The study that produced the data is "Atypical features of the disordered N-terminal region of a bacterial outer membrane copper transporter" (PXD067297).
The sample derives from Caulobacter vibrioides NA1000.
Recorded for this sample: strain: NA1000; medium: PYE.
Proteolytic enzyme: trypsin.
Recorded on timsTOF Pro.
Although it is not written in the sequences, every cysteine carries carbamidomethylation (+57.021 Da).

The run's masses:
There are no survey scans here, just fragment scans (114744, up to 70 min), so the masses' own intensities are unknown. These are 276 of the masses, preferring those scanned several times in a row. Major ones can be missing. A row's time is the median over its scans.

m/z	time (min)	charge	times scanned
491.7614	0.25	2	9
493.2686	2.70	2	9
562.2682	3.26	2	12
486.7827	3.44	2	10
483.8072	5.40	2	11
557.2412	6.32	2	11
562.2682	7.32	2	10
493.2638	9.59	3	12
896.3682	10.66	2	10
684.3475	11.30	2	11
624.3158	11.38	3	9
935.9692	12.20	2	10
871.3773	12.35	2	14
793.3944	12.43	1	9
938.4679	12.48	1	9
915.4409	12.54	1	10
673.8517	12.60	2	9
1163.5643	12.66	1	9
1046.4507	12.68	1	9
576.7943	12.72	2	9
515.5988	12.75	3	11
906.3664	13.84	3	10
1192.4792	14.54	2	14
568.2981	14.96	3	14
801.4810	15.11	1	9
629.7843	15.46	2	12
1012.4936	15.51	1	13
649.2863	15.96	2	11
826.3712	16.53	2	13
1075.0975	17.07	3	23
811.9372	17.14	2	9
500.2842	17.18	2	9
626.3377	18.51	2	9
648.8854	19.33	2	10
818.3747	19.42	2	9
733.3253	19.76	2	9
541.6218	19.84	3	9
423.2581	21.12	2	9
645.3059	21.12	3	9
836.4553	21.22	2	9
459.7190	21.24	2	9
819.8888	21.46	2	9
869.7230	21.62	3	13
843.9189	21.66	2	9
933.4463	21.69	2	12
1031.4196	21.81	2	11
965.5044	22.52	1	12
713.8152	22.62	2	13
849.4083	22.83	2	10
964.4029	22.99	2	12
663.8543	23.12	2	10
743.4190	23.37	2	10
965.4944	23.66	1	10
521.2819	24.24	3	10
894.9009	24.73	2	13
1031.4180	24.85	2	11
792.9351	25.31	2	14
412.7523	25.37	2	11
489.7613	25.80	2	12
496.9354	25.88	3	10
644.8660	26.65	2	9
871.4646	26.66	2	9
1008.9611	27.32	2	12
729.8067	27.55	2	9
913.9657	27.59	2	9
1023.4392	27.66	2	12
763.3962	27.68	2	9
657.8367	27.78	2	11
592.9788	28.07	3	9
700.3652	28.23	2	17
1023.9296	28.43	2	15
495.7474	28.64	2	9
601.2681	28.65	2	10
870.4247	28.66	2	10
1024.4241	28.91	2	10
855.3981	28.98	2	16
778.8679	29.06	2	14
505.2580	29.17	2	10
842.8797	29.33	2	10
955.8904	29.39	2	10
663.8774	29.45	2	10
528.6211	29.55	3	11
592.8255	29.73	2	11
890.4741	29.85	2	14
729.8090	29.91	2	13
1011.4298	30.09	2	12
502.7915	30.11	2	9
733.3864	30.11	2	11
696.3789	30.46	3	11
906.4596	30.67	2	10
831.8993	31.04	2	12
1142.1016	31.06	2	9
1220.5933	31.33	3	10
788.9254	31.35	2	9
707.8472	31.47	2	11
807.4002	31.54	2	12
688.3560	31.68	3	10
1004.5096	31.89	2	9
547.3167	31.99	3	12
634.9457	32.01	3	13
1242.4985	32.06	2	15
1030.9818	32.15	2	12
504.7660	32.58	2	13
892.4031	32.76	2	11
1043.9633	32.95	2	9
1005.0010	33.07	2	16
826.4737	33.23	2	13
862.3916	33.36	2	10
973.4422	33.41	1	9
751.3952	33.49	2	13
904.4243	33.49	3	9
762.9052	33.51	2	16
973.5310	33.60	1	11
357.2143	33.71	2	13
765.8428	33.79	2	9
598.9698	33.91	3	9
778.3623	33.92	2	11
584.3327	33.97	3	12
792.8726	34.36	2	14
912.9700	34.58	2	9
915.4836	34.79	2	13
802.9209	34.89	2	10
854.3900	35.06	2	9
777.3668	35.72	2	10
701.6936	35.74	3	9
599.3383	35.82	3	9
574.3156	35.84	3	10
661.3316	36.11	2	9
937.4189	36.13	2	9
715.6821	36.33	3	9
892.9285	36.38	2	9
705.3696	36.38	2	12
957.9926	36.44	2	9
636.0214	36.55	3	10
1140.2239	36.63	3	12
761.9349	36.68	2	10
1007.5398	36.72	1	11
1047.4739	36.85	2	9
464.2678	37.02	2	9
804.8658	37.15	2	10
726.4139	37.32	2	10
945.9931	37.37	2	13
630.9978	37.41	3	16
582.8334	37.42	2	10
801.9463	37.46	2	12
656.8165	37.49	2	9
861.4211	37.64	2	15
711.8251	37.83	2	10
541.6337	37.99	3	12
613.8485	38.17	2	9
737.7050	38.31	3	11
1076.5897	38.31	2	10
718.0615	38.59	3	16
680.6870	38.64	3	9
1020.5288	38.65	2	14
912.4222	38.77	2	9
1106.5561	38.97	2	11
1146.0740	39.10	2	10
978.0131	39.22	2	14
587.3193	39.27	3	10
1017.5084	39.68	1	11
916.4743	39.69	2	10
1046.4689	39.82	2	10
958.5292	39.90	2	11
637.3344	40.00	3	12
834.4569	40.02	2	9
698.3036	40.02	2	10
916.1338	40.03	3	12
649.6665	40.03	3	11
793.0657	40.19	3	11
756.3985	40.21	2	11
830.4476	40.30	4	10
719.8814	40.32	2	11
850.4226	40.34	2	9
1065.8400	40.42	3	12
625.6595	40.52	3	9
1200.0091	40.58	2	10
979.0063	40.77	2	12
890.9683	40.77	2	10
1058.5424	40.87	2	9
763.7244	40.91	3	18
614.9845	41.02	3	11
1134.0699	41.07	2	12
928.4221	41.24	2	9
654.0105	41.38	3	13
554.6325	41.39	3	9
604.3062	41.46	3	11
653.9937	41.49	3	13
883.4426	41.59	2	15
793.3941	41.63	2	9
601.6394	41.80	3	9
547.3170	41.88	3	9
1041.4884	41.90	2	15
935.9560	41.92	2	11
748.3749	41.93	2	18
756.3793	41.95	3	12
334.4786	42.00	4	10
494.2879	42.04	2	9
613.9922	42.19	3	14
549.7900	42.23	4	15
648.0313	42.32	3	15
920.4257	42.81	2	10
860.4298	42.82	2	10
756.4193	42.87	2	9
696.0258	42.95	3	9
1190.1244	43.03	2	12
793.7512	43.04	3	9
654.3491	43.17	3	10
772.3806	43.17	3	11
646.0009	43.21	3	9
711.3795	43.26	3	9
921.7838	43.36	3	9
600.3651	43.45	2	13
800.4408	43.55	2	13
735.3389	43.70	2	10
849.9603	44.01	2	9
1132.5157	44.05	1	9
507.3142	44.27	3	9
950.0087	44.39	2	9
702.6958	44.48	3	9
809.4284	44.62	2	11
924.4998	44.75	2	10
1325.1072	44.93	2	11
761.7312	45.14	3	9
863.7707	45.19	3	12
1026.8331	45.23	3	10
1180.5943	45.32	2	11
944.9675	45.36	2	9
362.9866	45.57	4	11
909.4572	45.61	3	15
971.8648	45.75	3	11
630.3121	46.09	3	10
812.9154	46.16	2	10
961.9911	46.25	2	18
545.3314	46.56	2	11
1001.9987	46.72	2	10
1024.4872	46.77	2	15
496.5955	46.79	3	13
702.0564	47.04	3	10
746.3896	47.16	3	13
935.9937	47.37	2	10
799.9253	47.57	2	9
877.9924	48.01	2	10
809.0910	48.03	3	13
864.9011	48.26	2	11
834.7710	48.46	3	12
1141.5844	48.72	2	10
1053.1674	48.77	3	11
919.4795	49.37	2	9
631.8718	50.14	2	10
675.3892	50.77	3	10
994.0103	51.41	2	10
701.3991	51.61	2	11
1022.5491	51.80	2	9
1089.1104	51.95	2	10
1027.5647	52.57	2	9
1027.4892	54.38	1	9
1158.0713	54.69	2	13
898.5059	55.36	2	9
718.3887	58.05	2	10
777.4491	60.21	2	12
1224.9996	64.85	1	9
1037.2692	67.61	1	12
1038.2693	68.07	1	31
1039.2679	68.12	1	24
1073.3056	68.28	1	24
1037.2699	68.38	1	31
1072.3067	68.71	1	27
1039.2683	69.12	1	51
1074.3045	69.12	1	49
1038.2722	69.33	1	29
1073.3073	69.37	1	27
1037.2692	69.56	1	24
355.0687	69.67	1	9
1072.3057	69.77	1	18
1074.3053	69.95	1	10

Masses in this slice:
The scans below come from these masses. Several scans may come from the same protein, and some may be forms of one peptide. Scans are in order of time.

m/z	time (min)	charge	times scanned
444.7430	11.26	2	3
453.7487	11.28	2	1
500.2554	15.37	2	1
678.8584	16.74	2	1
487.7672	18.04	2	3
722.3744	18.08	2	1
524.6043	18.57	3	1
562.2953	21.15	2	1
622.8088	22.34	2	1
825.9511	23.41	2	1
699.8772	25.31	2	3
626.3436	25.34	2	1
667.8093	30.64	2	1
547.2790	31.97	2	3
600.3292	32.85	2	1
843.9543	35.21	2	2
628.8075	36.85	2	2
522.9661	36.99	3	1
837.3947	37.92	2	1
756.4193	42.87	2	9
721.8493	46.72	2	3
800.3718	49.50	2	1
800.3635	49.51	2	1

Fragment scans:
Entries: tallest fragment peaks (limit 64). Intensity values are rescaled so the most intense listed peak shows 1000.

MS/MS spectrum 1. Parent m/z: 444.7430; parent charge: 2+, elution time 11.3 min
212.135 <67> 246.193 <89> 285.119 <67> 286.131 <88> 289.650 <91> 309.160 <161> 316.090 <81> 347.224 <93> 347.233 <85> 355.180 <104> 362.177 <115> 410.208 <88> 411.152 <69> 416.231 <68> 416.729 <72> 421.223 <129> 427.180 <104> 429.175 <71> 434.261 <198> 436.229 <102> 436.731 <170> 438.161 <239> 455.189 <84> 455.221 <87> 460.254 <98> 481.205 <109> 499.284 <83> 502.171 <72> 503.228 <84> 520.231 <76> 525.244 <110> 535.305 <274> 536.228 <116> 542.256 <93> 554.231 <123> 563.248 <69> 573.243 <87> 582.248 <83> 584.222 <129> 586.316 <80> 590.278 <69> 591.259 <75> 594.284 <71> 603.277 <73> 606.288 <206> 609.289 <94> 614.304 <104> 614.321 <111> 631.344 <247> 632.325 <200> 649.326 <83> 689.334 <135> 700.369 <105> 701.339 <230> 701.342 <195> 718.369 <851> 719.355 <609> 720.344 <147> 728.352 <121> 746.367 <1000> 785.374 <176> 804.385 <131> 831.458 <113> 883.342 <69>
Peak annotations:
212.135,a(3)
285.119,S[-18.0106]NT internal
347.233,y(3)
416.231,y(8) 2+
416.729,y(8) 2+ 13C
434.261,y(4)
436.229,prec-NH3 2+
455.221,b(5)
535.305,y(5)
542.256,b(6)
631.344,y(6)-H2O
632.325,y(6)-NH3
700.369,y(7)-H2O
701.342,y(7)-NH3
718.369,y(7)
831.458,y(8)
Suggested sequence: GLS[-18.0106]NTSTVK
Confidence: moderate, 65%
Other contenders: GLSNT[-18.0106]STVK (very weak, 20%)
The peaks do not settle the modification site.

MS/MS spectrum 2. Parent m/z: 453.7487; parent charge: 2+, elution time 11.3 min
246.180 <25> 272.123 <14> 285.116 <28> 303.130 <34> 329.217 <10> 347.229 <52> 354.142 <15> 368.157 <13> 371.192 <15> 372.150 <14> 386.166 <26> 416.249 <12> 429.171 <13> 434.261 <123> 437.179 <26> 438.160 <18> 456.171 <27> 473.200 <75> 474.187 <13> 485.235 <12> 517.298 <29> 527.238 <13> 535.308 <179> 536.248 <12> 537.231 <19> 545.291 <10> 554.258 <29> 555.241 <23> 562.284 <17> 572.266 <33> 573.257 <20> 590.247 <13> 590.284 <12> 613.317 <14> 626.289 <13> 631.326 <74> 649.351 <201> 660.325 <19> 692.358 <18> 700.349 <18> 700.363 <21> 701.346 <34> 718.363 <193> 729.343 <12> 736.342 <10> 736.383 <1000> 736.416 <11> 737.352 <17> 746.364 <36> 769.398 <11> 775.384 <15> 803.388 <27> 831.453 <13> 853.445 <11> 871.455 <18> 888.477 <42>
Peak annotations:
246.180,y(2)
303.130,SNT internal
329.217,y(3)-H2O
347.229,y(3)
416.249,y(4)-H2O
434.261,y(4)
517.298,y(5)-H2O
535.308,y(5)
649.351,y(6)
736.383,y(7)
831.453,y(8)-H2O
Suggested sequence: GLSNTSTVK
Confidence: very strong, 99%

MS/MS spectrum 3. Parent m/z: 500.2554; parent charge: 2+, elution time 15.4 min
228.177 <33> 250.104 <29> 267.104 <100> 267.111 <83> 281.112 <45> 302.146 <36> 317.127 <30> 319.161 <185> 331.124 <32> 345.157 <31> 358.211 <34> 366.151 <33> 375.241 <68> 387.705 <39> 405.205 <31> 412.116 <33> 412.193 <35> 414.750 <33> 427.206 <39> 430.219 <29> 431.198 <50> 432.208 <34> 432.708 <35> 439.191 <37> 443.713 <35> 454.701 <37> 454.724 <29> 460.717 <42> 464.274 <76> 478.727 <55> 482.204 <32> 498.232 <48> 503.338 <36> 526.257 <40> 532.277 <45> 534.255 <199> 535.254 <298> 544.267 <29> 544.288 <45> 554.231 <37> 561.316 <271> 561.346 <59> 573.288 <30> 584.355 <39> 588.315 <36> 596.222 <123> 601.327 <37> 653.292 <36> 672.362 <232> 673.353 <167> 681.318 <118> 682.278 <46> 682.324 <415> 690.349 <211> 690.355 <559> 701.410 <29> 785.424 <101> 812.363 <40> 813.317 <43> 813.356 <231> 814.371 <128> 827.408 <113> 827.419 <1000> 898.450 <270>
Peak annotations:
358.211,y(3)-NH3
375.241,y(3)
405.205,y(6)-H2O 2+
439.191,b(4)
544.288,y(4)-NH3
561.316,y(4)
690.355,y(5)
827.419,y(6)
898.450,y(7)
Suggested sequence: TAHEWTVR
Confidence: very strong, 99%
Likely interfering peptide: GQMFSQDGK, charge 2, m/z 499.22; its peaks: b(3) 317.127, y(3) 319.161, y(5) 534.255, y(6) 681.318, y(7) 812.363

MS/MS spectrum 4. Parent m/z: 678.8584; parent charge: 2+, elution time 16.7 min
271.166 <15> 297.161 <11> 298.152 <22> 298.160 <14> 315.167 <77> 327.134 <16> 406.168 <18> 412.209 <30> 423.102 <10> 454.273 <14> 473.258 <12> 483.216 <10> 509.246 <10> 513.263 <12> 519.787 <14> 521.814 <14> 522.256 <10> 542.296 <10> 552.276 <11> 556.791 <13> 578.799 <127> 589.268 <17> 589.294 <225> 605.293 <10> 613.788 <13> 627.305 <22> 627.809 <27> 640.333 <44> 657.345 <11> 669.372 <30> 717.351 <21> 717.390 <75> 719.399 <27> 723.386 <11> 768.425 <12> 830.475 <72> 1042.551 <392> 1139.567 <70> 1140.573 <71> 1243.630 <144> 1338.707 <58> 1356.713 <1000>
Peak annotations:
315.167,b(3)
473.258,y(8) 2+
513.263,y(9)-NH3 2+
578.799,y(10) 2+
589.294,y(5)
640.333,b(6)
717.390,y(6)
768.425,b(7)
830.475,y(7)
1042.551,y(9)
1139.567,y(10)-NH3
1140.573,y(10)-NH3 13C
1243.630,y(11)
1356.713,prec
Suggested sequence: ISNPDLKPETSR
Confidence: very strong, 99%

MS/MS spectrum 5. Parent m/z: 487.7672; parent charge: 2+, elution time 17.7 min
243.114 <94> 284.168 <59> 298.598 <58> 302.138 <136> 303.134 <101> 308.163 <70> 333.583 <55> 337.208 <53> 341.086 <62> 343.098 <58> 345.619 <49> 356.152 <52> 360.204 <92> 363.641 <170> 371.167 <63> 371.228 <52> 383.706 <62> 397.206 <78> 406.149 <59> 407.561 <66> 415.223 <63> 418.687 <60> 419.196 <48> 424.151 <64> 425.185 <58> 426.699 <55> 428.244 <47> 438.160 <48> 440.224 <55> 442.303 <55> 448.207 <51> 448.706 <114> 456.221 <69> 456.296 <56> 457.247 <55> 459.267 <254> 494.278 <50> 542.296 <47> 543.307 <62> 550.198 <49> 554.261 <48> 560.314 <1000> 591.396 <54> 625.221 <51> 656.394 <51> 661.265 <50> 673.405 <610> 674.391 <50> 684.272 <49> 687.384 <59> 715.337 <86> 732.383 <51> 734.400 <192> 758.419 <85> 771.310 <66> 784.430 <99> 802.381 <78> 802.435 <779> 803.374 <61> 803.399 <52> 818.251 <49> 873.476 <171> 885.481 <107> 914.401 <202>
Peak annotations:
302.138,b(3)
337.208,y(6) 2+
360.204,y(3)
397.206,b(4)-H2O
415.223,b(4)
428.244,y(8)-H2O 2+
459.267,y(4)
542.296,y(5)-H2O
560.314,y(5)
673.405,y(6)
784.430,y(7)-H2O
802.435,y(7)
873.476,y(8)
Suggested sequence: TAELTVGQR
Confidence: very strong, 99%

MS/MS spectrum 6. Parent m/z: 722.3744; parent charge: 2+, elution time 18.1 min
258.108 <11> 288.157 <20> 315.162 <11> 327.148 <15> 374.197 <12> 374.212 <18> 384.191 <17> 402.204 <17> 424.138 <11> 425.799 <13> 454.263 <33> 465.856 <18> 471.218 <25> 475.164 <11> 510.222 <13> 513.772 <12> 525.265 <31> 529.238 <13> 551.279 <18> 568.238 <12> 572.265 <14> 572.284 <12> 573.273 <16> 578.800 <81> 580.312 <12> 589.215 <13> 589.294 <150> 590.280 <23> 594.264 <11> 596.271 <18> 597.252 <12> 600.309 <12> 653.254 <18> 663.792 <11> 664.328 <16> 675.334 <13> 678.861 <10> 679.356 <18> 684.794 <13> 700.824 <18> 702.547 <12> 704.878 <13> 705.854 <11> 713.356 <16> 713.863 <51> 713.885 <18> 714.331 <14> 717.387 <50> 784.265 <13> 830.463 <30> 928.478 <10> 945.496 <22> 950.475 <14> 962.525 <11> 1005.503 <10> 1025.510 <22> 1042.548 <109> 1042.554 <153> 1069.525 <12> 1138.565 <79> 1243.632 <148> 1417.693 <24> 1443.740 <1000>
Against scan 4, this peptide measures about 87.03 Da heavier. Recurring here: that scan's y(5), y(6), y(7), y(9), y(10) 2+ and y(11). Shifted by that mass: scan 4's b(3) to 402.204 (b(4) here).
Peak annotations:
288.157,b(3)
384.191,b(4)-H2O
402.204,b(4)
454.263,PDLK internal
572.265,y(5)-NH3
578.800,y(10) 2+
589.294,y(5)
596.271,b(6)-H2O
597.252,b(6)-NH3
678.861,y(12) 2+
713.356,prec-H2O 2+
713.863,prec-NH3 2+
717.387,y(6)
830.463,y(7)
928.478,y(8)-NH3
945.496,y(8)
1025.510,y(9)-NH3
1042.554,y(9)
1138.565,y(10)-H2O
1243.632,y(11)
1443.740,prec
Suggested sequence: SISNPDLKPETSR
Confidence: very strong, 99%

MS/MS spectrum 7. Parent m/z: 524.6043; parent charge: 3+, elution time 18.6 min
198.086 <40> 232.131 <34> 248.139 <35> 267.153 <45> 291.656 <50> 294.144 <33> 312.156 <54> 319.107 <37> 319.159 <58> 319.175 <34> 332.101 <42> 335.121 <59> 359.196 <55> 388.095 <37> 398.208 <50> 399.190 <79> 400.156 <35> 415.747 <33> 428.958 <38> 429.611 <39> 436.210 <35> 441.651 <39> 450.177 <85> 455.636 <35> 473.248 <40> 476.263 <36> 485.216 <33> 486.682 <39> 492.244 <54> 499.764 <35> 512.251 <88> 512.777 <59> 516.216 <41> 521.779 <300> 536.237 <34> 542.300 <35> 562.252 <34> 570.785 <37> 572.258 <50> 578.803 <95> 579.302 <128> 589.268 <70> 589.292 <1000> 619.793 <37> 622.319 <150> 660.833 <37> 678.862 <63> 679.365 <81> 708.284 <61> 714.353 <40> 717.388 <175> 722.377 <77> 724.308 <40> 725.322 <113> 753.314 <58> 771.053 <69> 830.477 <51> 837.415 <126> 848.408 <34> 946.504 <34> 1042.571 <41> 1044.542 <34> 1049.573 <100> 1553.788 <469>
Compared with scan 6, this peptide measures about 128.06 Da heavier. Recurring here: that scan's y(5), y(6), y(7), y(9), y(10) 2+ and y(12) 2+.
Peak annotations:
198.086,b(2)-H2O
312.156,b(3)-NH3
359.196,y(6) 2+
398.208,b(4)-H2O
399.190,b(4)-NH3
415.747,y(7) 2+
473.248,y(8) 2+
492.244,y(4)
512.251,b(5)-H2O
512.777,y(9)-H2O 2+
521.779,y(9) 2+
572.258,y(5)-NH3
578.803,y(10) 2+
579.302,y(10) 2+ 13C
589.292,y(5)
622.319,y(11) 2+
678.862,y(12) 2+
679.365,y(12) 2+ 13C
717.388,y(6)
722.377,y(13) 2+
725.322,b(7)-NH3
830.477,y(7)
837.415,b(8)-H2O
1042.571,y(9)
Suggested sequence: QSISNPDLKPETSR
Confidence: very strong, 99%

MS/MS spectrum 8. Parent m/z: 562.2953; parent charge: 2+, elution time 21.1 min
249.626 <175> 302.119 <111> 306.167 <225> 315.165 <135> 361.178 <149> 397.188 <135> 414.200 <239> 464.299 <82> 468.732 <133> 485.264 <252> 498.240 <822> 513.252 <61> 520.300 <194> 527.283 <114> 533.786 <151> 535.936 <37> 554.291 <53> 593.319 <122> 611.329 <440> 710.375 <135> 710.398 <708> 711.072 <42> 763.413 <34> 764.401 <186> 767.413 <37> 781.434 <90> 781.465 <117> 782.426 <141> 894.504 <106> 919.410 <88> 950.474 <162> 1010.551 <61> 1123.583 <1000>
Peak annotations:
306.167,y(5) 2+
414.200,b(5)
498.240,y(4)
533.786,y(10) 2+
593.319,y(5)-H2O
611.329,y(5)
710.398,y(6)
763.413,b(8)
764.401,y(7)-NH3
781.434,y(7)
1123.583,prec
Suggested sequence: GGDLAVIHADR
Confidence: very strong, 99%

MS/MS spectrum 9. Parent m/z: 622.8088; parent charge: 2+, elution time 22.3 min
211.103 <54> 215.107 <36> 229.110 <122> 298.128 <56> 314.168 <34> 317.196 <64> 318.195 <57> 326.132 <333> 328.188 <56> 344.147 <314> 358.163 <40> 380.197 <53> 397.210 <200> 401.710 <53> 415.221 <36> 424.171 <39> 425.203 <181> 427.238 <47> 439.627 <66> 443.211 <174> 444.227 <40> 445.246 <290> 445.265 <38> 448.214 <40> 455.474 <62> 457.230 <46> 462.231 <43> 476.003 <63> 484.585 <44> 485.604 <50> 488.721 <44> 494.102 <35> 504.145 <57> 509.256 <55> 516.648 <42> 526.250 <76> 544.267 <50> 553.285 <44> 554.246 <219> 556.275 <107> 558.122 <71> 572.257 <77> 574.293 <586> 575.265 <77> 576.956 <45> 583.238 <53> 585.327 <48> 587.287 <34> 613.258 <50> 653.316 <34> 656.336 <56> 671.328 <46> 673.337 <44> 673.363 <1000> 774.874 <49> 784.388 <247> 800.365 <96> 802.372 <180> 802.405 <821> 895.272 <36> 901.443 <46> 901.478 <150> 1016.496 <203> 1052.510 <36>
Peak annotations:
317.196,y(3)
326.132,b(3)-H2O
328.188,VEV internal
344.147,b(3)
358.163,EVE internal
401.710,y(7) 2+
415.221,a(4)
425.203,b(4)-H2O
427.238,y(4)-H2O
443.211,b(4)
445.246,y(4)
457.230,VEVE internal
554.246,b(5)-H2O
556.275,y(5)-H2O
572.257,b(5)
574.293,y(5)
653.316,b(6)-H2O
656.336,y(6)-NH3
671.328,b(6)
673.363,y(6)
784.388,y(7)-H2O
800.365,b(7)
802.405,y(7)
901.478,y(8)
1016.496,y(9)
1052.510,b(10)-H2O
Suggested sequence: EVDVEVEQAAR
Confidence: very strong, 99%

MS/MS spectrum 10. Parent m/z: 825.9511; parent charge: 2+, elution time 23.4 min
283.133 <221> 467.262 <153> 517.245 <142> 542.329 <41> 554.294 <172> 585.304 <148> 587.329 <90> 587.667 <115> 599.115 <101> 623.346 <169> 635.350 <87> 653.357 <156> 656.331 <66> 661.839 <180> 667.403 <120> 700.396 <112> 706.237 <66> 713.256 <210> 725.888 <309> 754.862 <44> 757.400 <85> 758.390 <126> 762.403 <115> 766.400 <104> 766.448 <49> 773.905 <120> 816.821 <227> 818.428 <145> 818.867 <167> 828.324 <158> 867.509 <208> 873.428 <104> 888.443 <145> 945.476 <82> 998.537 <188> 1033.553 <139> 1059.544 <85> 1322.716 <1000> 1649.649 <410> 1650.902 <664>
Peak annotations:
554.294,b(5)
585.304,y(5)
635.350,b(6)-H2O
653.357,b(6)
725.888,y(13) 2+
757.400,y(7)
766.448,b(7)
998.537,y(9)
1322.716,y(12)
Suggested sequence: TVQPQVIQTAPGQQR
Confidence: very strong, 99%

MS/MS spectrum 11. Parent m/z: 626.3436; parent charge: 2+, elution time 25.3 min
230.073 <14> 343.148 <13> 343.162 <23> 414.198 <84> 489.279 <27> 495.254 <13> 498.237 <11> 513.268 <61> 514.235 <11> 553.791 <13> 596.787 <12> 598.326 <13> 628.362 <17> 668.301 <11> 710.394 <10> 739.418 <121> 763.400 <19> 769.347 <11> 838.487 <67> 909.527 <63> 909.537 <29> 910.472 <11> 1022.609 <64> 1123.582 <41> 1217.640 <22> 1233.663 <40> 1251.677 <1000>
Against scan 8, this peptide measures about 128.10 Da heavier. Shared peaks include scan 8's b(5) and b(8). Moved by the same mass: that scan's y(5) to 739.418 (y(6) here), y(6) to 838.487 (y(7) here), y(7) to 909.527 (y(8) here).
Peak annotations:
230.073,b(3)
343.162,b(4)
414.198,b(5)
489.279,y(4)
495.254,b(6)-H2O
513.268,b(6)
739.418,y(6)
763.400,b(8)
838.487,y(7)
909.527,y(8)
1022.609,y(9)
1251.677,prec
Suggested sequence: GGDLAVIHADRK
Confidence: strong, 90%

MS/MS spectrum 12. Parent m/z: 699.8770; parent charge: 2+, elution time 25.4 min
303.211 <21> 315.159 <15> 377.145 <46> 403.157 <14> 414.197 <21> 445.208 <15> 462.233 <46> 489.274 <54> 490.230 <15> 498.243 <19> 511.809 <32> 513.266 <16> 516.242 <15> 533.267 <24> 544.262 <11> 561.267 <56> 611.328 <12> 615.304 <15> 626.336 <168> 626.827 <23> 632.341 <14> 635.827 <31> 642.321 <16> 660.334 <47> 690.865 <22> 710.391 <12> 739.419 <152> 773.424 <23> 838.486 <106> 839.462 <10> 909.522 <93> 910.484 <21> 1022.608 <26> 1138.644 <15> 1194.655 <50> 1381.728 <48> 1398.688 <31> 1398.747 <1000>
Relative to scan 11, the neutral mass is about 147.07 Da heavier. Shared peaks include that scan's y(4), y(6), y(7), y(8) and y(9). Moved by the same mass: scan 11's b(3) to 377.145 (b(4) here), b(4) to 490.230 (b(5) here), b(5) to 561.267 (b(6) here), b(6) to 660.334 (b(7) here), b(8) to 910.484 (b(9) here).
Peak annotations:
303.211,y(2)
377.145,b(4)
462.233,a(5)
489.274,y(4)
490.230,b(5)
511.809,y(9) 2+
533.267,a(6)
561.267,b(6)
626.336,y(5)
626.827,b(12) 2+
632.341,a(7)
642.321,b(7)-H2O
660.334,b(7)
690.865,prec-H2O 2+
739.419,y(6)
773.424,b(8)
838.486,y(7)
909.522,y(8)
910.484,b(9)
1022.608,y(9)
1194.655,y(11)
1398.747,prec
Suggested sequence: FGGDLAVIHADRK
Confidence: very strong, 99%

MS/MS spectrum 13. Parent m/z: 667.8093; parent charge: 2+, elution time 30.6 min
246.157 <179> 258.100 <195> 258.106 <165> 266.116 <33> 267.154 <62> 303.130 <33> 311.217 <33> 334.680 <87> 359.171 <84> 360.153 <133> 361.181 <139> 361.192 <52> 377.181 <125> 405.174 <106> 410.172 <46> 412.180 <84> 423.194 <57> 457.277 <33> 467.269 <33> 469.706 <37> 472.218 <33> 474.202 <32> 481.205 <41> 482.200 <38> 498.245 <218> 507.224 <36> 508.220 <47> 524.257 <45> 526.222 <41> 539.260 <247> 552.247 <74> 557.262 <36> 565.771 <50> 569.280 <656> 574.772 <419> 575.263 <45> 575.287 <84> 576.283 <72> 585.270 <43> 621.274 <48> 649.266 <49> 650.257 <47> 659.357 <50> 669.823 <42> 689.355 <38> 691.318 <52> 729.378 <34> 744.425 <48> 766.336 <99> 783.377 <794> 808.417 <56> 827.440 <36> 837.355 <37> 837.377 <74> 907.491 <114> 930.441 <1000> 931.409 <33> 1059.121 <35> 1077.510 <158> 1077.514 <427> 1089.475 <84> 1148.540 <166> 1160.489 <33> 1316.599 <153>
Peak annotations:
246.157,y(2)
258.106,b(3)
334.680,y(6) 2+
361.181,y(3)
377.181,a(4)
405.174,b(4)
410.172,FFD internal
481.205,AFFD internal
498.245,y(4)
539.260,y(9) 2+
552.247,b(5)
565.771,y(10)-H2O 2+
569.280,y(5)
574.772,y(10) 2+
649.266,b(6)-H2O
766.336,b(7)
783.377,y(7)
837.377,b(8)
930.441,y(8)
1077.510,y(9)
1089.475,b(10)
1148.540,y(10)
1160.489,b(11)
Suggested sequence: GEAFFDVAHDAR
Confidence: very strong, 99%

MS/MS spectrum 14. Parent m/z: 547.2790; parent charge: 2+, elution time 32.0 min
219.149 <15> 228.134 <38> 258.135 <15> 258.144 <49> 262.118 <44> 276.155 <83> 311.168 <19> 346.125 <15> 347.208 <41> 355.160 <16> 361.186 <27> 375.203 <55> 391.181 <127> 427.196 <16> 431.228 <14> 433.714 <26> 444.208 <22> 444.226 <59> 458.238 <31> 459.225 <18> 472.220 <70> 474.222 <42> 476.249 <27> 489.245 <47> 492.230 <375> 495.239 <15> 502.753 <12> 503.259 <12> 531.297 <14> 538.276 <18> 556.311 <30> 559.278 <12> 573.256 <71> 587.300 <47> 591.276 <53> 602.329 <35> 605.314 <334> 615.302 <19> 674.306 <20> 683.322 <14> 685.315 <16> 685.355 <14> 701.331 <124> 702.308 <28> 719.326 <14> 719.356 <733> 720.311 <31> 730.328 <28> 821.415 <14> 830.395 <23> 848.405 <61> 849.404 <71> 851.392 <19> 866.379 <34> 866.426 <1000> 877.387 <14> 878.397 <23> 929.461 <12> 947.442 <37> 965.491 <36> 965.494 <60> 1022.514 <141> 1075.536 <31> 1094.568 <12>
Peak annotations:
228.134,b(3)
258.144,y(2)-H2O
262.118,FN internal
276.155,y(2)
346.125,TDE internal
347.208,a(4)
361.186,VFN internal
375.203,b(4)
391.181,y(3)
433.714,y(7) 2+
444.208,NLTD internal
472.220,b(5)-NH3
474.222,y(4)-H2O
476.249,FNLT internal
489.245,b(5)
492.230,y(4)
502.753,y(9)-H2O 2+
503.259,y(9)-H2O 2+ 13C
538.276,prec-H2O 2+
587.300,y(5)-H2O
602.329,b(6)
605.314,y(5)
719.356,y(6)
849.404,y(7)-NH3
866.426,y(7)
947.442,b(9)
965.494,y(8)
1022.514,y(9)
Suggested sequence: AGVFNLTDEK
Confidence: very strong, 99%

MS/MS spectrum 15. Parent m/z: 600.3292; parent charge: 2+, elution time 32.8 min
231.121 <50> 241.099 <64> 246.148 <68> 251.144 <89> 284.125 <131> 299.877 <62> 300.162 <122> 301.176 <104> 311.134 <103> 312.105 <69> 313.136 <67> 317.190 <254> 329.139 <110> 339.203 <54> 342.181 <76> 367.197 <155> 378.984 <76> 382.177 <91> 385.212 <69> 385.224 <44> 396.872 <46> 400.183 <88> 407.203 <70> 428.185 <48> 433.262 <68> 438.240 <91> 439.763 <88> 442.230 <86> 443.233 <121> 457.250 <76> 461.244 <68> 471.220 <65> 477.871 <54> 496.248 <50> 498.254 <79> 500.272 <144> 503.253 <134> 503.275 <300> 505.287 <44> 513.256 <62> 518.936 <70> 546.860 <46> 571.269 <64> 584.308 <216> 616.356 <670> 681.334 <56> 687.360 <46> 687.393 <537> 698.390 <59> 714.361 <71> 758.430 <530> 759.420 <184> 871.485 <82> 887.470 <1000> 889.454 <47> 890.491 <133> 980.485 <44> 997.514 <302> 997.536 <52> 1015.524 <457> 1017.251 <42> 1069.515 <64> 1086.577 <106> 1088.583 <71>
Peak annotations:
300.162,y(3)-NH3
317.190,y(3)
400.183,AQEA internal
442.230,b(4)
496.248,b(5)-NH3
503.275,y(4)
584.308,b(6)
616.356,y(5)
687.393,y(6)
758.430,y(7)
887.470,y(8)
997.514,y(9)-H2O
1015.524,y(9)
1086.577,y(10)
Suggested sequence: IAQEAALWAAR
Confidence: very strong, 99%

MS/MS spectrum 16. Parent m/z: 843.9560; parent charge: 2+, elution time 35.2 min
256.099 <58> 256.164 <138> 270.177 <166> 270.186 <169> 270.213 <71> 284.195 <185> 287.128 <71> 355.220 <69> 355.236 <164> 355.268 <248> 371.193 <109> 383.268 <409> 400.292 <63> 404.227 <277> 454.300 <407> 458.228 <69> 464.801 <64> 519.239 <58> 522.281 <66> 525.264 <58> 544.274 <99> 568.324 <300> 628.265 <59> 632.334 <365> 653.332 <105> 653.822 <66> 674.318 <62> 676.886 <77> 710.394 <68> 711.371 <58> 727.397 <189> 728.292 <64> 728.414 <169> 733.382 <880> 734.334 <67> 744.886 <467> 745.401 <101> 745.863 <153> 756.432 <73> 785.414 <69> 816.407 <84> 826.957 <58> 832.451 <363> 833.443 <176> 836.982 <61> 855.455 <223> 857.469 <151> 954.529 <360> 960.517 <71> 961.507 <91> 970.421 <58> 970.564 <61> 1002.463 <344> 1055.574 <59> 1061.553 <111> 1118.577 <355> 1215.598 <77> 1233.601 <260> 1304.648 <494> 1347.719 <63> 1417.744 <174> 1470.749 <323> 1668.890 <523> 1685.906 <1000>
Peak annotations:
256.164,ALA internal
270.177,b(3)
284.195,VAL internal
355.236,VALA internal
355.268,a(4)
371.193,ALAD internal
383.268,b(4)
404.227,y(4)
454.300,b(5)
522.281,y(10)-H2O 2+
632.334,y(6)
727.397,b(8)
733.382,y(7)
744.886,y(15) 2+
785.414,y(16)-H2O 2+
832.451,y(8)
855.455,b(9)
954.529,b(10)
960.517,y(9)
1055.574,b(11)
1061.553,y(10)
1118.577,y(11)
1215.598,y(12)-H2O
1233.601,y(12)
1304.648,y(13)
1417.744,y(14)
1470.749,y(15)-H2O
Suggested sequence: VVALADGTQVTLDGATR
Confidence: very strong, 99%

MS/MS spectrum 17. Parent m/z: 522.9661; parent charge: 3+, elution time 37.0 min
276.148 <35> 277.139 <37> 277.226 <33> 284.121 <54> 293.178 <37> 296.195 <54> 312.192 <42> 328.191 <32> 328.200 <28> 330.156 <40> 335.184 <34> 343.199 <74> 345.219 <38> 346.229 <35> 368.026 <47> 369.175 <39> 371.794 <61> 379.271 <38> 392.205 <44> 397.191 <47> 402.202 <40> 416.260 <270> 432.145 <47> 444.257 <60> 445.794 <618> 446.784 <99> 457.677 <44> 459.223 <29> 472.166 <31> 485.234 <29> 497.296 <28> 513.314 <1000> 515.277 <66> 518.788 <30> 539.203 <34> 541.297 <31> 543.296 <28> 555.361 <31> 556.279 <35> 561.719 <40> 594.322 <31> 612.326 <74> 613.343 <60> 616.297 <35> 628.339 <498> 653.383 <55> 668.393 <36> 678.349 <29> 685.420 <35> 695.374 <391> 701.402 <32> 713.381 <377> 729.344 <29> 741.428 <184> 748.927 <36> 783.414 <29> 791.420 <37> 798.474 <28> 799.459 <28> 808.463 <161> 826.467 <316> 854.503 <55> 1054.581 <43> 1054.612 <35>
Peak annotations:
284.121,DPA internal
312.192,PIT internal
328.200,y(3)-NH3
345.219,y(3)
402.202,b(4)
416.260,y(4)
513.314,y(5)
518.788,b(10)-H2O 2+
594.322,b(6)-H2O
612.326,b(6)
628.339,y(6)
653.383,PITIID internal
695.374,b(7)-H2O
713.381,b(7)
741.428,y(7)
798.474,a(8)
808.463,b(8)-H2O
826.467,b(8)
854.503,y(8)
1054.581,b(10)
Suggested sequence: ASDKPITIIDPALGR
Confidence: very strong, 99%

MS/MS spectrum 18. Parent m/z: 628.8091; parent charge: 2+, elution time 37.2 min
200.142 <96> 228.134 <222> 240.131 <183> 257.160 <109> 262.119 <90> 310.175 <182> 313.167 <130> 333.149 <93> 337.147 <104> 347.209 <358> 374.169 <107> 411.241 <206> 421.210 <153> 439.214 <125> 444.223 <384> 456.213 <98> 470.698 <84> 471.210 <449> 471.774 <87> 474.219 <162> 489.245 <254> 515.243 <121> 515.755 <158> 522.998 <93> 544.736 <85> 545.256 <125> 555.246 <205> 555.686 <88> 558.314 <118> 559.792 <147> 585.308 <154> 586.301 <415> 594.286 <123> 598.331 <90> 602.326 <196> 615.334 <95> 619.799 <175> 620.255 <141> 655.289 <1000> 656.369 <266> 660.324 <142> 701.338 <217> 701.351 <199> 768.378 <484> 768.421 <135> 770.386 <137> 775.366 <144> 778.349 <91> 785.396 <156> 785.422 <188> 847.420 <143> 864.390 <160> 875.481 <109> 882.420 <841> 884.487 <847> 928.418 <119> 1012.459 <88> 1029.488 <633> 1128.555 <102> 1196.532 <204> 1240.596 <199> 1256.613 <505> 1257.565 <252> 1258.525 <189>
Compared with scan 14, the neutral mass is about 163.06 Da heavier. Shared peaks include scan 14's b(3), b(5) and b(6). Shifted by that mass: that scan's y(2) to 439.214 (y(3) here), y(4) to 655.289 (y(5) here), y(5) to 768.378 (y(6) here), y(6) to 882.420 (y(7) here), y(7) to 1029.488 (y(8) here).
Peak annotations:
200.142,a(3)
228.134,b(3)
310.175,y(2)
421.210,y(3)-H2O
439.214,y(3)
474.219,TDEK internal
489.245,b(5)
515.243,y(8) 2+
585.308,b(6)-NH3
602.326,b(6)
619.799,prec-H2O 2+
655.289,y(5)
768.378,y(6)
882.420,y(7)
1012.459,y(8)-NH3
1029.488,y(8)
1128.555,y(9)
1256.613,prec
Suggested sequence: AGVFNLTDEKY
Confidence: very strong, 99%

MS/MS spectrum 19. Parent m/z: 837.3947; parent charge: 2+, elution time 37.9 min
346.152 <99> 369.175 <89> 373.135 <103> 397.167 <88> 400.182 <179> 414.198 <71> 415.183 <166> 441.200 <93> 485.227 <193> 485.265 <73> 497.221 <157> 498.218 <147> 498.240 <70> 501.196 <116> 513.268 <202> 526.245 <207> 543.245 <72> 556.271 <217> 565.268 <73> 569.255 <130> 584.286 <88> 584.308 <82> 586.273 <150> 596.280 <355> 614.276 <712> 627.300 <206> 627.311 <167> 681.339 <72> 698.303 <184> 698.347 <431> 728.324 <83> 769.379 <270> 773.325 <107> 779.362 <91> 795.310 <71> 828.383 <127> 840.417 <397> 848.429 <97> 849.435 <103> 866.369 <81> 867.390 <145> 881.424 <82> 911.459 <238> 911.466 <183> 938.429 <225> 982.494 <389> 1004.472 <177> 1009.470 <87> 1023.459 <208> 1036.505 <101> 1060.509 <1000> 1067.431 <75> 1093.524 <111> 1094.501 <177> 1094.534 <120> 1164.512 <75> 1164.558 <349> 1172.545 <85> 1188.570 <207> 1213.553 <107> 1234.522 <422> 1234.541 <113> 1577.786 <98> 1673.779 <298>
Peak annotations:
373.135,DADA internal
415.183,b(4)
586.273,y(10)-NH3 2+
614.276,b(6)
828.383,prec-H2O 2+
848.429,y(7)
849.435,y(7) 13C
1060.509,y(9)
1188.570,y(10)
1673.779,prec
Suggested sequence: LDADAQPDPAFEAWK
Confidence: strong, 90%

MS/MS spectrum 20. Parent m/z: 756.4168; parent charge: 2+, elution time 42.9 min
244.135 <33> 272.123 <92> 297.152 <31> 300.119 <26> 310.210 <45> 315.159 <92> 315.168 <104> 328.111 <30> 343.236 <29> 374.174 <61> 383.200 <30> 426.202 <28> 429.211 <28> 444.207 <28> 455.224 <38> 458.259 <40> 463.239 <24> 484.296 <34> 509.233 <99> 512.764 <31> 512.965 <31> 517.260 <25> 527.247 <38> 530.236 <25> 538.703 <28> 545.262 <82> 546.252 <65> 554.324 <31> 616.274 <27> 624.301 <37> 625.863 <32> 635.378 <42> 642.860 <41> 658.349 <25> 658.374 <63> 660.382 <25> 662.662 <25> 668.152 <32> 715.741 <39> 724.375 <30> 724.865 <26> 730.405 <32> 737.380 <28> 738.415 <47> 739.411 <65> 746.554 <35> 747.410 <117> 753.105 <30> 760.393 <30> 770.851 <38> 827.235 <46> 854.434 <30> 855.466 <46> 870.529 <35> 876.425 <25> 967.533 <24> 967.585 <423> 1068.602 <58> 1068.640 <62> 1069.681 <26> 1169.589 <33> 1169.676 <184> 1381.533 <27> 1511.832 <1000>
Peak annotations:
272.123,N[+0.9840]GV internal
310.210,PLV internal
343.236,y(3)
426.202,b(5)-H2O
444.207,b(5)
458.259,y(4)
484.296,y(9) 2+
517.260,a(6)
527.247,b(6)-H2O
545.262,b(6)
554.324,y(5)-NH3
624.301,b(7)-H2O
625.863,y(12)-H2O 2+
658.374,y(6)
737.380,b(8)-H2O
747.410,prec-H2O 2+
870.529,y(8)
967.585,y(9)
1068.640,y(10)
1169.589,b(12)
1169.676,y(11)
1511.832,prec
Suggested sequence: AN[+0.9840]GVTTPLVSIDPVK
Confidence: strong, 95%

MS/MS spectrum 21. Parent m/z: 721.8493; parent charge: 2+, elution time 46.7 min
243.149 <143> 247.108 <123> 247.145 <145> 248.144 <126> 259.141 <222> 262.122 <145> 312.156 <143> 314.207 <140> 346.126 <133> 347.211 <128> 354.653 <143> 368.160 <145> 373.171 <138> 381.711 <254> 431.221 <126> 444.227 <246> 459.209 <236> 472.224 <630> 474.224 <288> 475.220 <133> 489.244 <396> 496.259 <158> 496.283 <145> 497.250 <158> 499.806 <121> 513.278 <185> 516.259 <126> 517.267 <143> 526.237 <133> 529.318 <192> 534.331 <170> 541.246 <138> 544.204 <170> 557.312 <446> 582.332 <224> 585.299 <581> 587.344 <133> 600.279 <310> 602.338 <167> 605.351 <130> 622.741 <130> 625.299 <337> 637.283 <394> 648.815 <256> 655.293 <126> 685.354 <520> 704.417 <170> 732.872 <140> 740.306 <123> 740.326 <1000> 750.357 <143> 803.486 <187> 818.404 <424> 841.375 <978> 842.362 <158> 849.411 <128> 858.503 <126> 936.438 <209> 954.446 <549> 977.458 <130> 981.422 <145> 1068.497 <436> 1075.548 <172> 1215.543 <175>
Against scan 18, this peptide measures about 186.08 Da heavier. Shared peaks include that scan's b(5) and b(6). Moved by the same mass: that scan's y(2) to 496.259 (y(3) here), y(3) to 625.299 (y(4) here), y(5) to 841.375 (y(6) here), y(6) to 954.446 (y(7) here), y(7) to 1068.497 (y(8) here).
Peak annotations:
247.145,VF internal
346.126,TDE internal
368.160,y(2)
373.171,DEK internal
459.209,LTDE internal
472.224,b(5)-NH3
489.244,b(5)
496.259,y(3)
526.237,y(8)-NH3 2+
585.299,b(6)-NH3
602.338,b(6)
625.299,y(4)
648.815,y(10)-H2O 2+
685.354,b(7)-H2O
740.326,y(5)
818.404,b(8)
841.375,y(6)
936.438,y(7)-H2O
954.446,y(7)
1068.497,y(8)
1075.548,b(10)
Suggested sequence: AGVFNLTDEKYW
Confidence: very strong, 99%

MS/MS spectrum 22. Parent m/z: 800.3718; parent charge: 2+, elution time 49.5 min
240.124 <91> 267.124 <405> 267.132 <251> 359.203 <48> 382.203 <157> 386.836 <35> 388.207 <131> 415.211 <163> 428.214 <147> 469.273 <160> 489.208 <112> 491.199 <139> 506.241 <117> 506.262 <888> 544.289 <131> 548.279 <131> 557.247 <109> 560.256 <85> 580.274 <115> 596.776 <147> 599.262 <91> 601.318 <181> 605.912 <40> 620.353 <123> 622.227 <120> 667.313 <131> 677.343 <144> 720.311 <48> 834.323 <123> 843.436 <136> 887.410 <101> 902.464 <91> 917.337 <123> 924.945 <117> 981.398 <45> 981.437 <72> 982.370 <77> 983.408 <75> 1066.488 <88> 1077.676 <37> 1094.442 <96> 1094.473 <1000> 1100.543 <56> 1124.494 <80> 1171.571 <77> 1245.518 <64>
Peak annotations:
267.132,y(2)
489.208,b(5)
506.262,y(5)
560.256,b(6)
599.262,b(7)-H2O
834.323,b(9)
981.398,b(10)
1066.488,a(11)
1094.473,b(11)
Suggested sequence: AGVTCAGGCFIPAAFT
Confidence: strong, 85%

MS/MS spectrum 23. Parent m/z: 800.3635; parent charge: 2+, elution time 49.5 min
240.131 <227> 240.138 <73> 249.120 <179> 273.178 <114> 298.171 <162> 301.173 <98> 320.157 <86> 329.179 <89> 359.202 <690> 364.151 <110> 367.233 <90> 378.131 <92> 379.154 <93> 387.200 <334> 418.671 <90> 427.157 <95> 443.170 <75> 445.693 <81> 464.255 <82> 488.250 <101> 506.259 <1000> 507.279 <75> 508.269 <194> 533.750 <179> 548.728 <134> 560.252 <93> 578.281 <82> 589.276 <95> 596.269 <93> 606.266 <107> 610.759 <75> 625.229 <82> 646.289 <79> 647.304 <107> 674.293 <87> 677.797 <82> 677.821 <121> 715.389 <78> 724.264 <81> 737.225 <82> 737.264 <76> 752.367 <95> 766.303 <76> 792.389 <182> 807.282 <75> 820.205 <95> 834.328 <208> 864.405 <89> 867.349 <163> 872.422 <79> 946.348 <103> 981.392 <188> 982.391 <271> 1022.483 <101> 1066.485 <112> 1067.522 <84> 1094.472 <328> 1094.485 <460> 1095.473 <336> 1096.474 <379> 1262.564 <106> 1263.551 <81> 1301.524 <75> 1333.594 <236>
Same precursor as scan 22 and at about the same time. The peaks in common include scan 22's b(6), b(9), b(10), b(11) and y(5).
Peak annotations:
249.120,y(2)-H2O
320.157,y(3)-H2O
329.179,b(4)
387.200,PAAF internal
488.250,y(5)-H2O
506.259,y(5)
560.252,b(6)
674.293,b(8)
834.328,b(9)
981.392,b(10)
1022.483,y(10)-H2O
1066.485,a(11)
1094.472,b(11)
1095.473,b(11) 13C
1096.474,b(11) 13C2
1262.564,b(13)
1333.594,b(14)
Suggested sequence: AGVTCAGGCFIPAAFT
Confidence: very strong, 99%

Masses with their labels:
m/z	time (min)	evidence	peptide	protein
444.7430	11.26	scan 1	GLS[-18.0106]NTSTVK (site uncertain)	hutA
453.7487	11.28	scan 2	GLSNTSTVK	hutA
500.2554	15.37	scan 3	TAHEWTVR	Major facilitator superfamily (MFS) profile domain-containing protein (A0A0H3CD00)
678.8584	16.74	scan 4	ISNPDLKPETSR	hutA
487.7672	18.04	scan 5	TAELTVGQR	FecR family protein (A0A0H3C6Q0)
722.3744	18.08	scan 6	SISNPDLKPETSR	hutA
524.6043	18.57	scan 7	QSISNPDLKPETSR	hutA
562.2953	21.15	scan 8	GGDLAVIHADR	hutA
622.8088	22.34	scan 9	EVDVEVEQAAR	Major facilitator superfamily (MFS) profile domain-containing protein (A0A0H3CD00)
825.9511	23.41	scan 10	TVQPQVIQTAPGQQR	FecR family protein (A0A0H3C6Q0)
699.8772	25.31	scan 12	FGGDLAVIHADRK	hutA
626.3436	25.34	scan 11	GGDLAVIHADRK	hutA
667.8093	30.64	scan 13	GEAFFDVAHDAR	FecR family protein (A0A0H3C6Q0)
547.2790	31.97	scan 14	AGVFNLTDEK	hutA
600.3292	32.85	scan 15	IAQEAALWAAR	FecR family protein (A0A0H3C6Q0)
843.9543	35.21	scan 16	VVALADGTQVTLDGATR	FecR family protein (A0A0H3C6Q0)
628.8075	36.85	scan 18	AGVFNLTDEKY	hutA
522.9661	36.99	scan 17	ASDKPITIIDPALGR	FecR family protein (A0A0H3C6Q0)
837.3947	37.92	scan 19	LDADAQPDPAFEAWK	FecR family protein (A0A0H3C6Q0)
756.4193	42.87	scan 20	AN[+0.9840]GVTTPLVSIDPVK	hutA
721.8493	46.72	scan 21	AGVFNLTDEKYW	hutA
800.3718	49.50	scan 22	AGVTCAGGCFIPAAFT	hutA
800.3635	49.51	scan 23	AGVTCAGGCFIPAAFT	hutA

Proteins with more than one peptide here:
- Scans 1, 2, 4, 6, 7, 8, 11, 12, 14, 18, 20, 21, 22 and 23: 12 peptides of TonB-dependent outer membrane channel HutA (hutA, A0A0H3CA06). These scans cover residues 513-526, 611-625, 639-651, 656-671, 689-700 and 707-715 of its 733 residues.
- Scans 3 and 9: 2 peptides of Major facilitator superfamily (MFS) profile domain-containing protein (CCNA_02742, A0A0H3CD00). These scans cover residues 199-209 and 220-227 of its 423 residues.
- Scans 5, 10, 13, 15, 16, 17 and 19: 7 peptides of FecR family protein (CCNA_01188, A0A0H3C6Q0). These scans cover residues 4-14, 16-30, 97-128, 145-156, 204-212 and 255-269 of its 307 residues.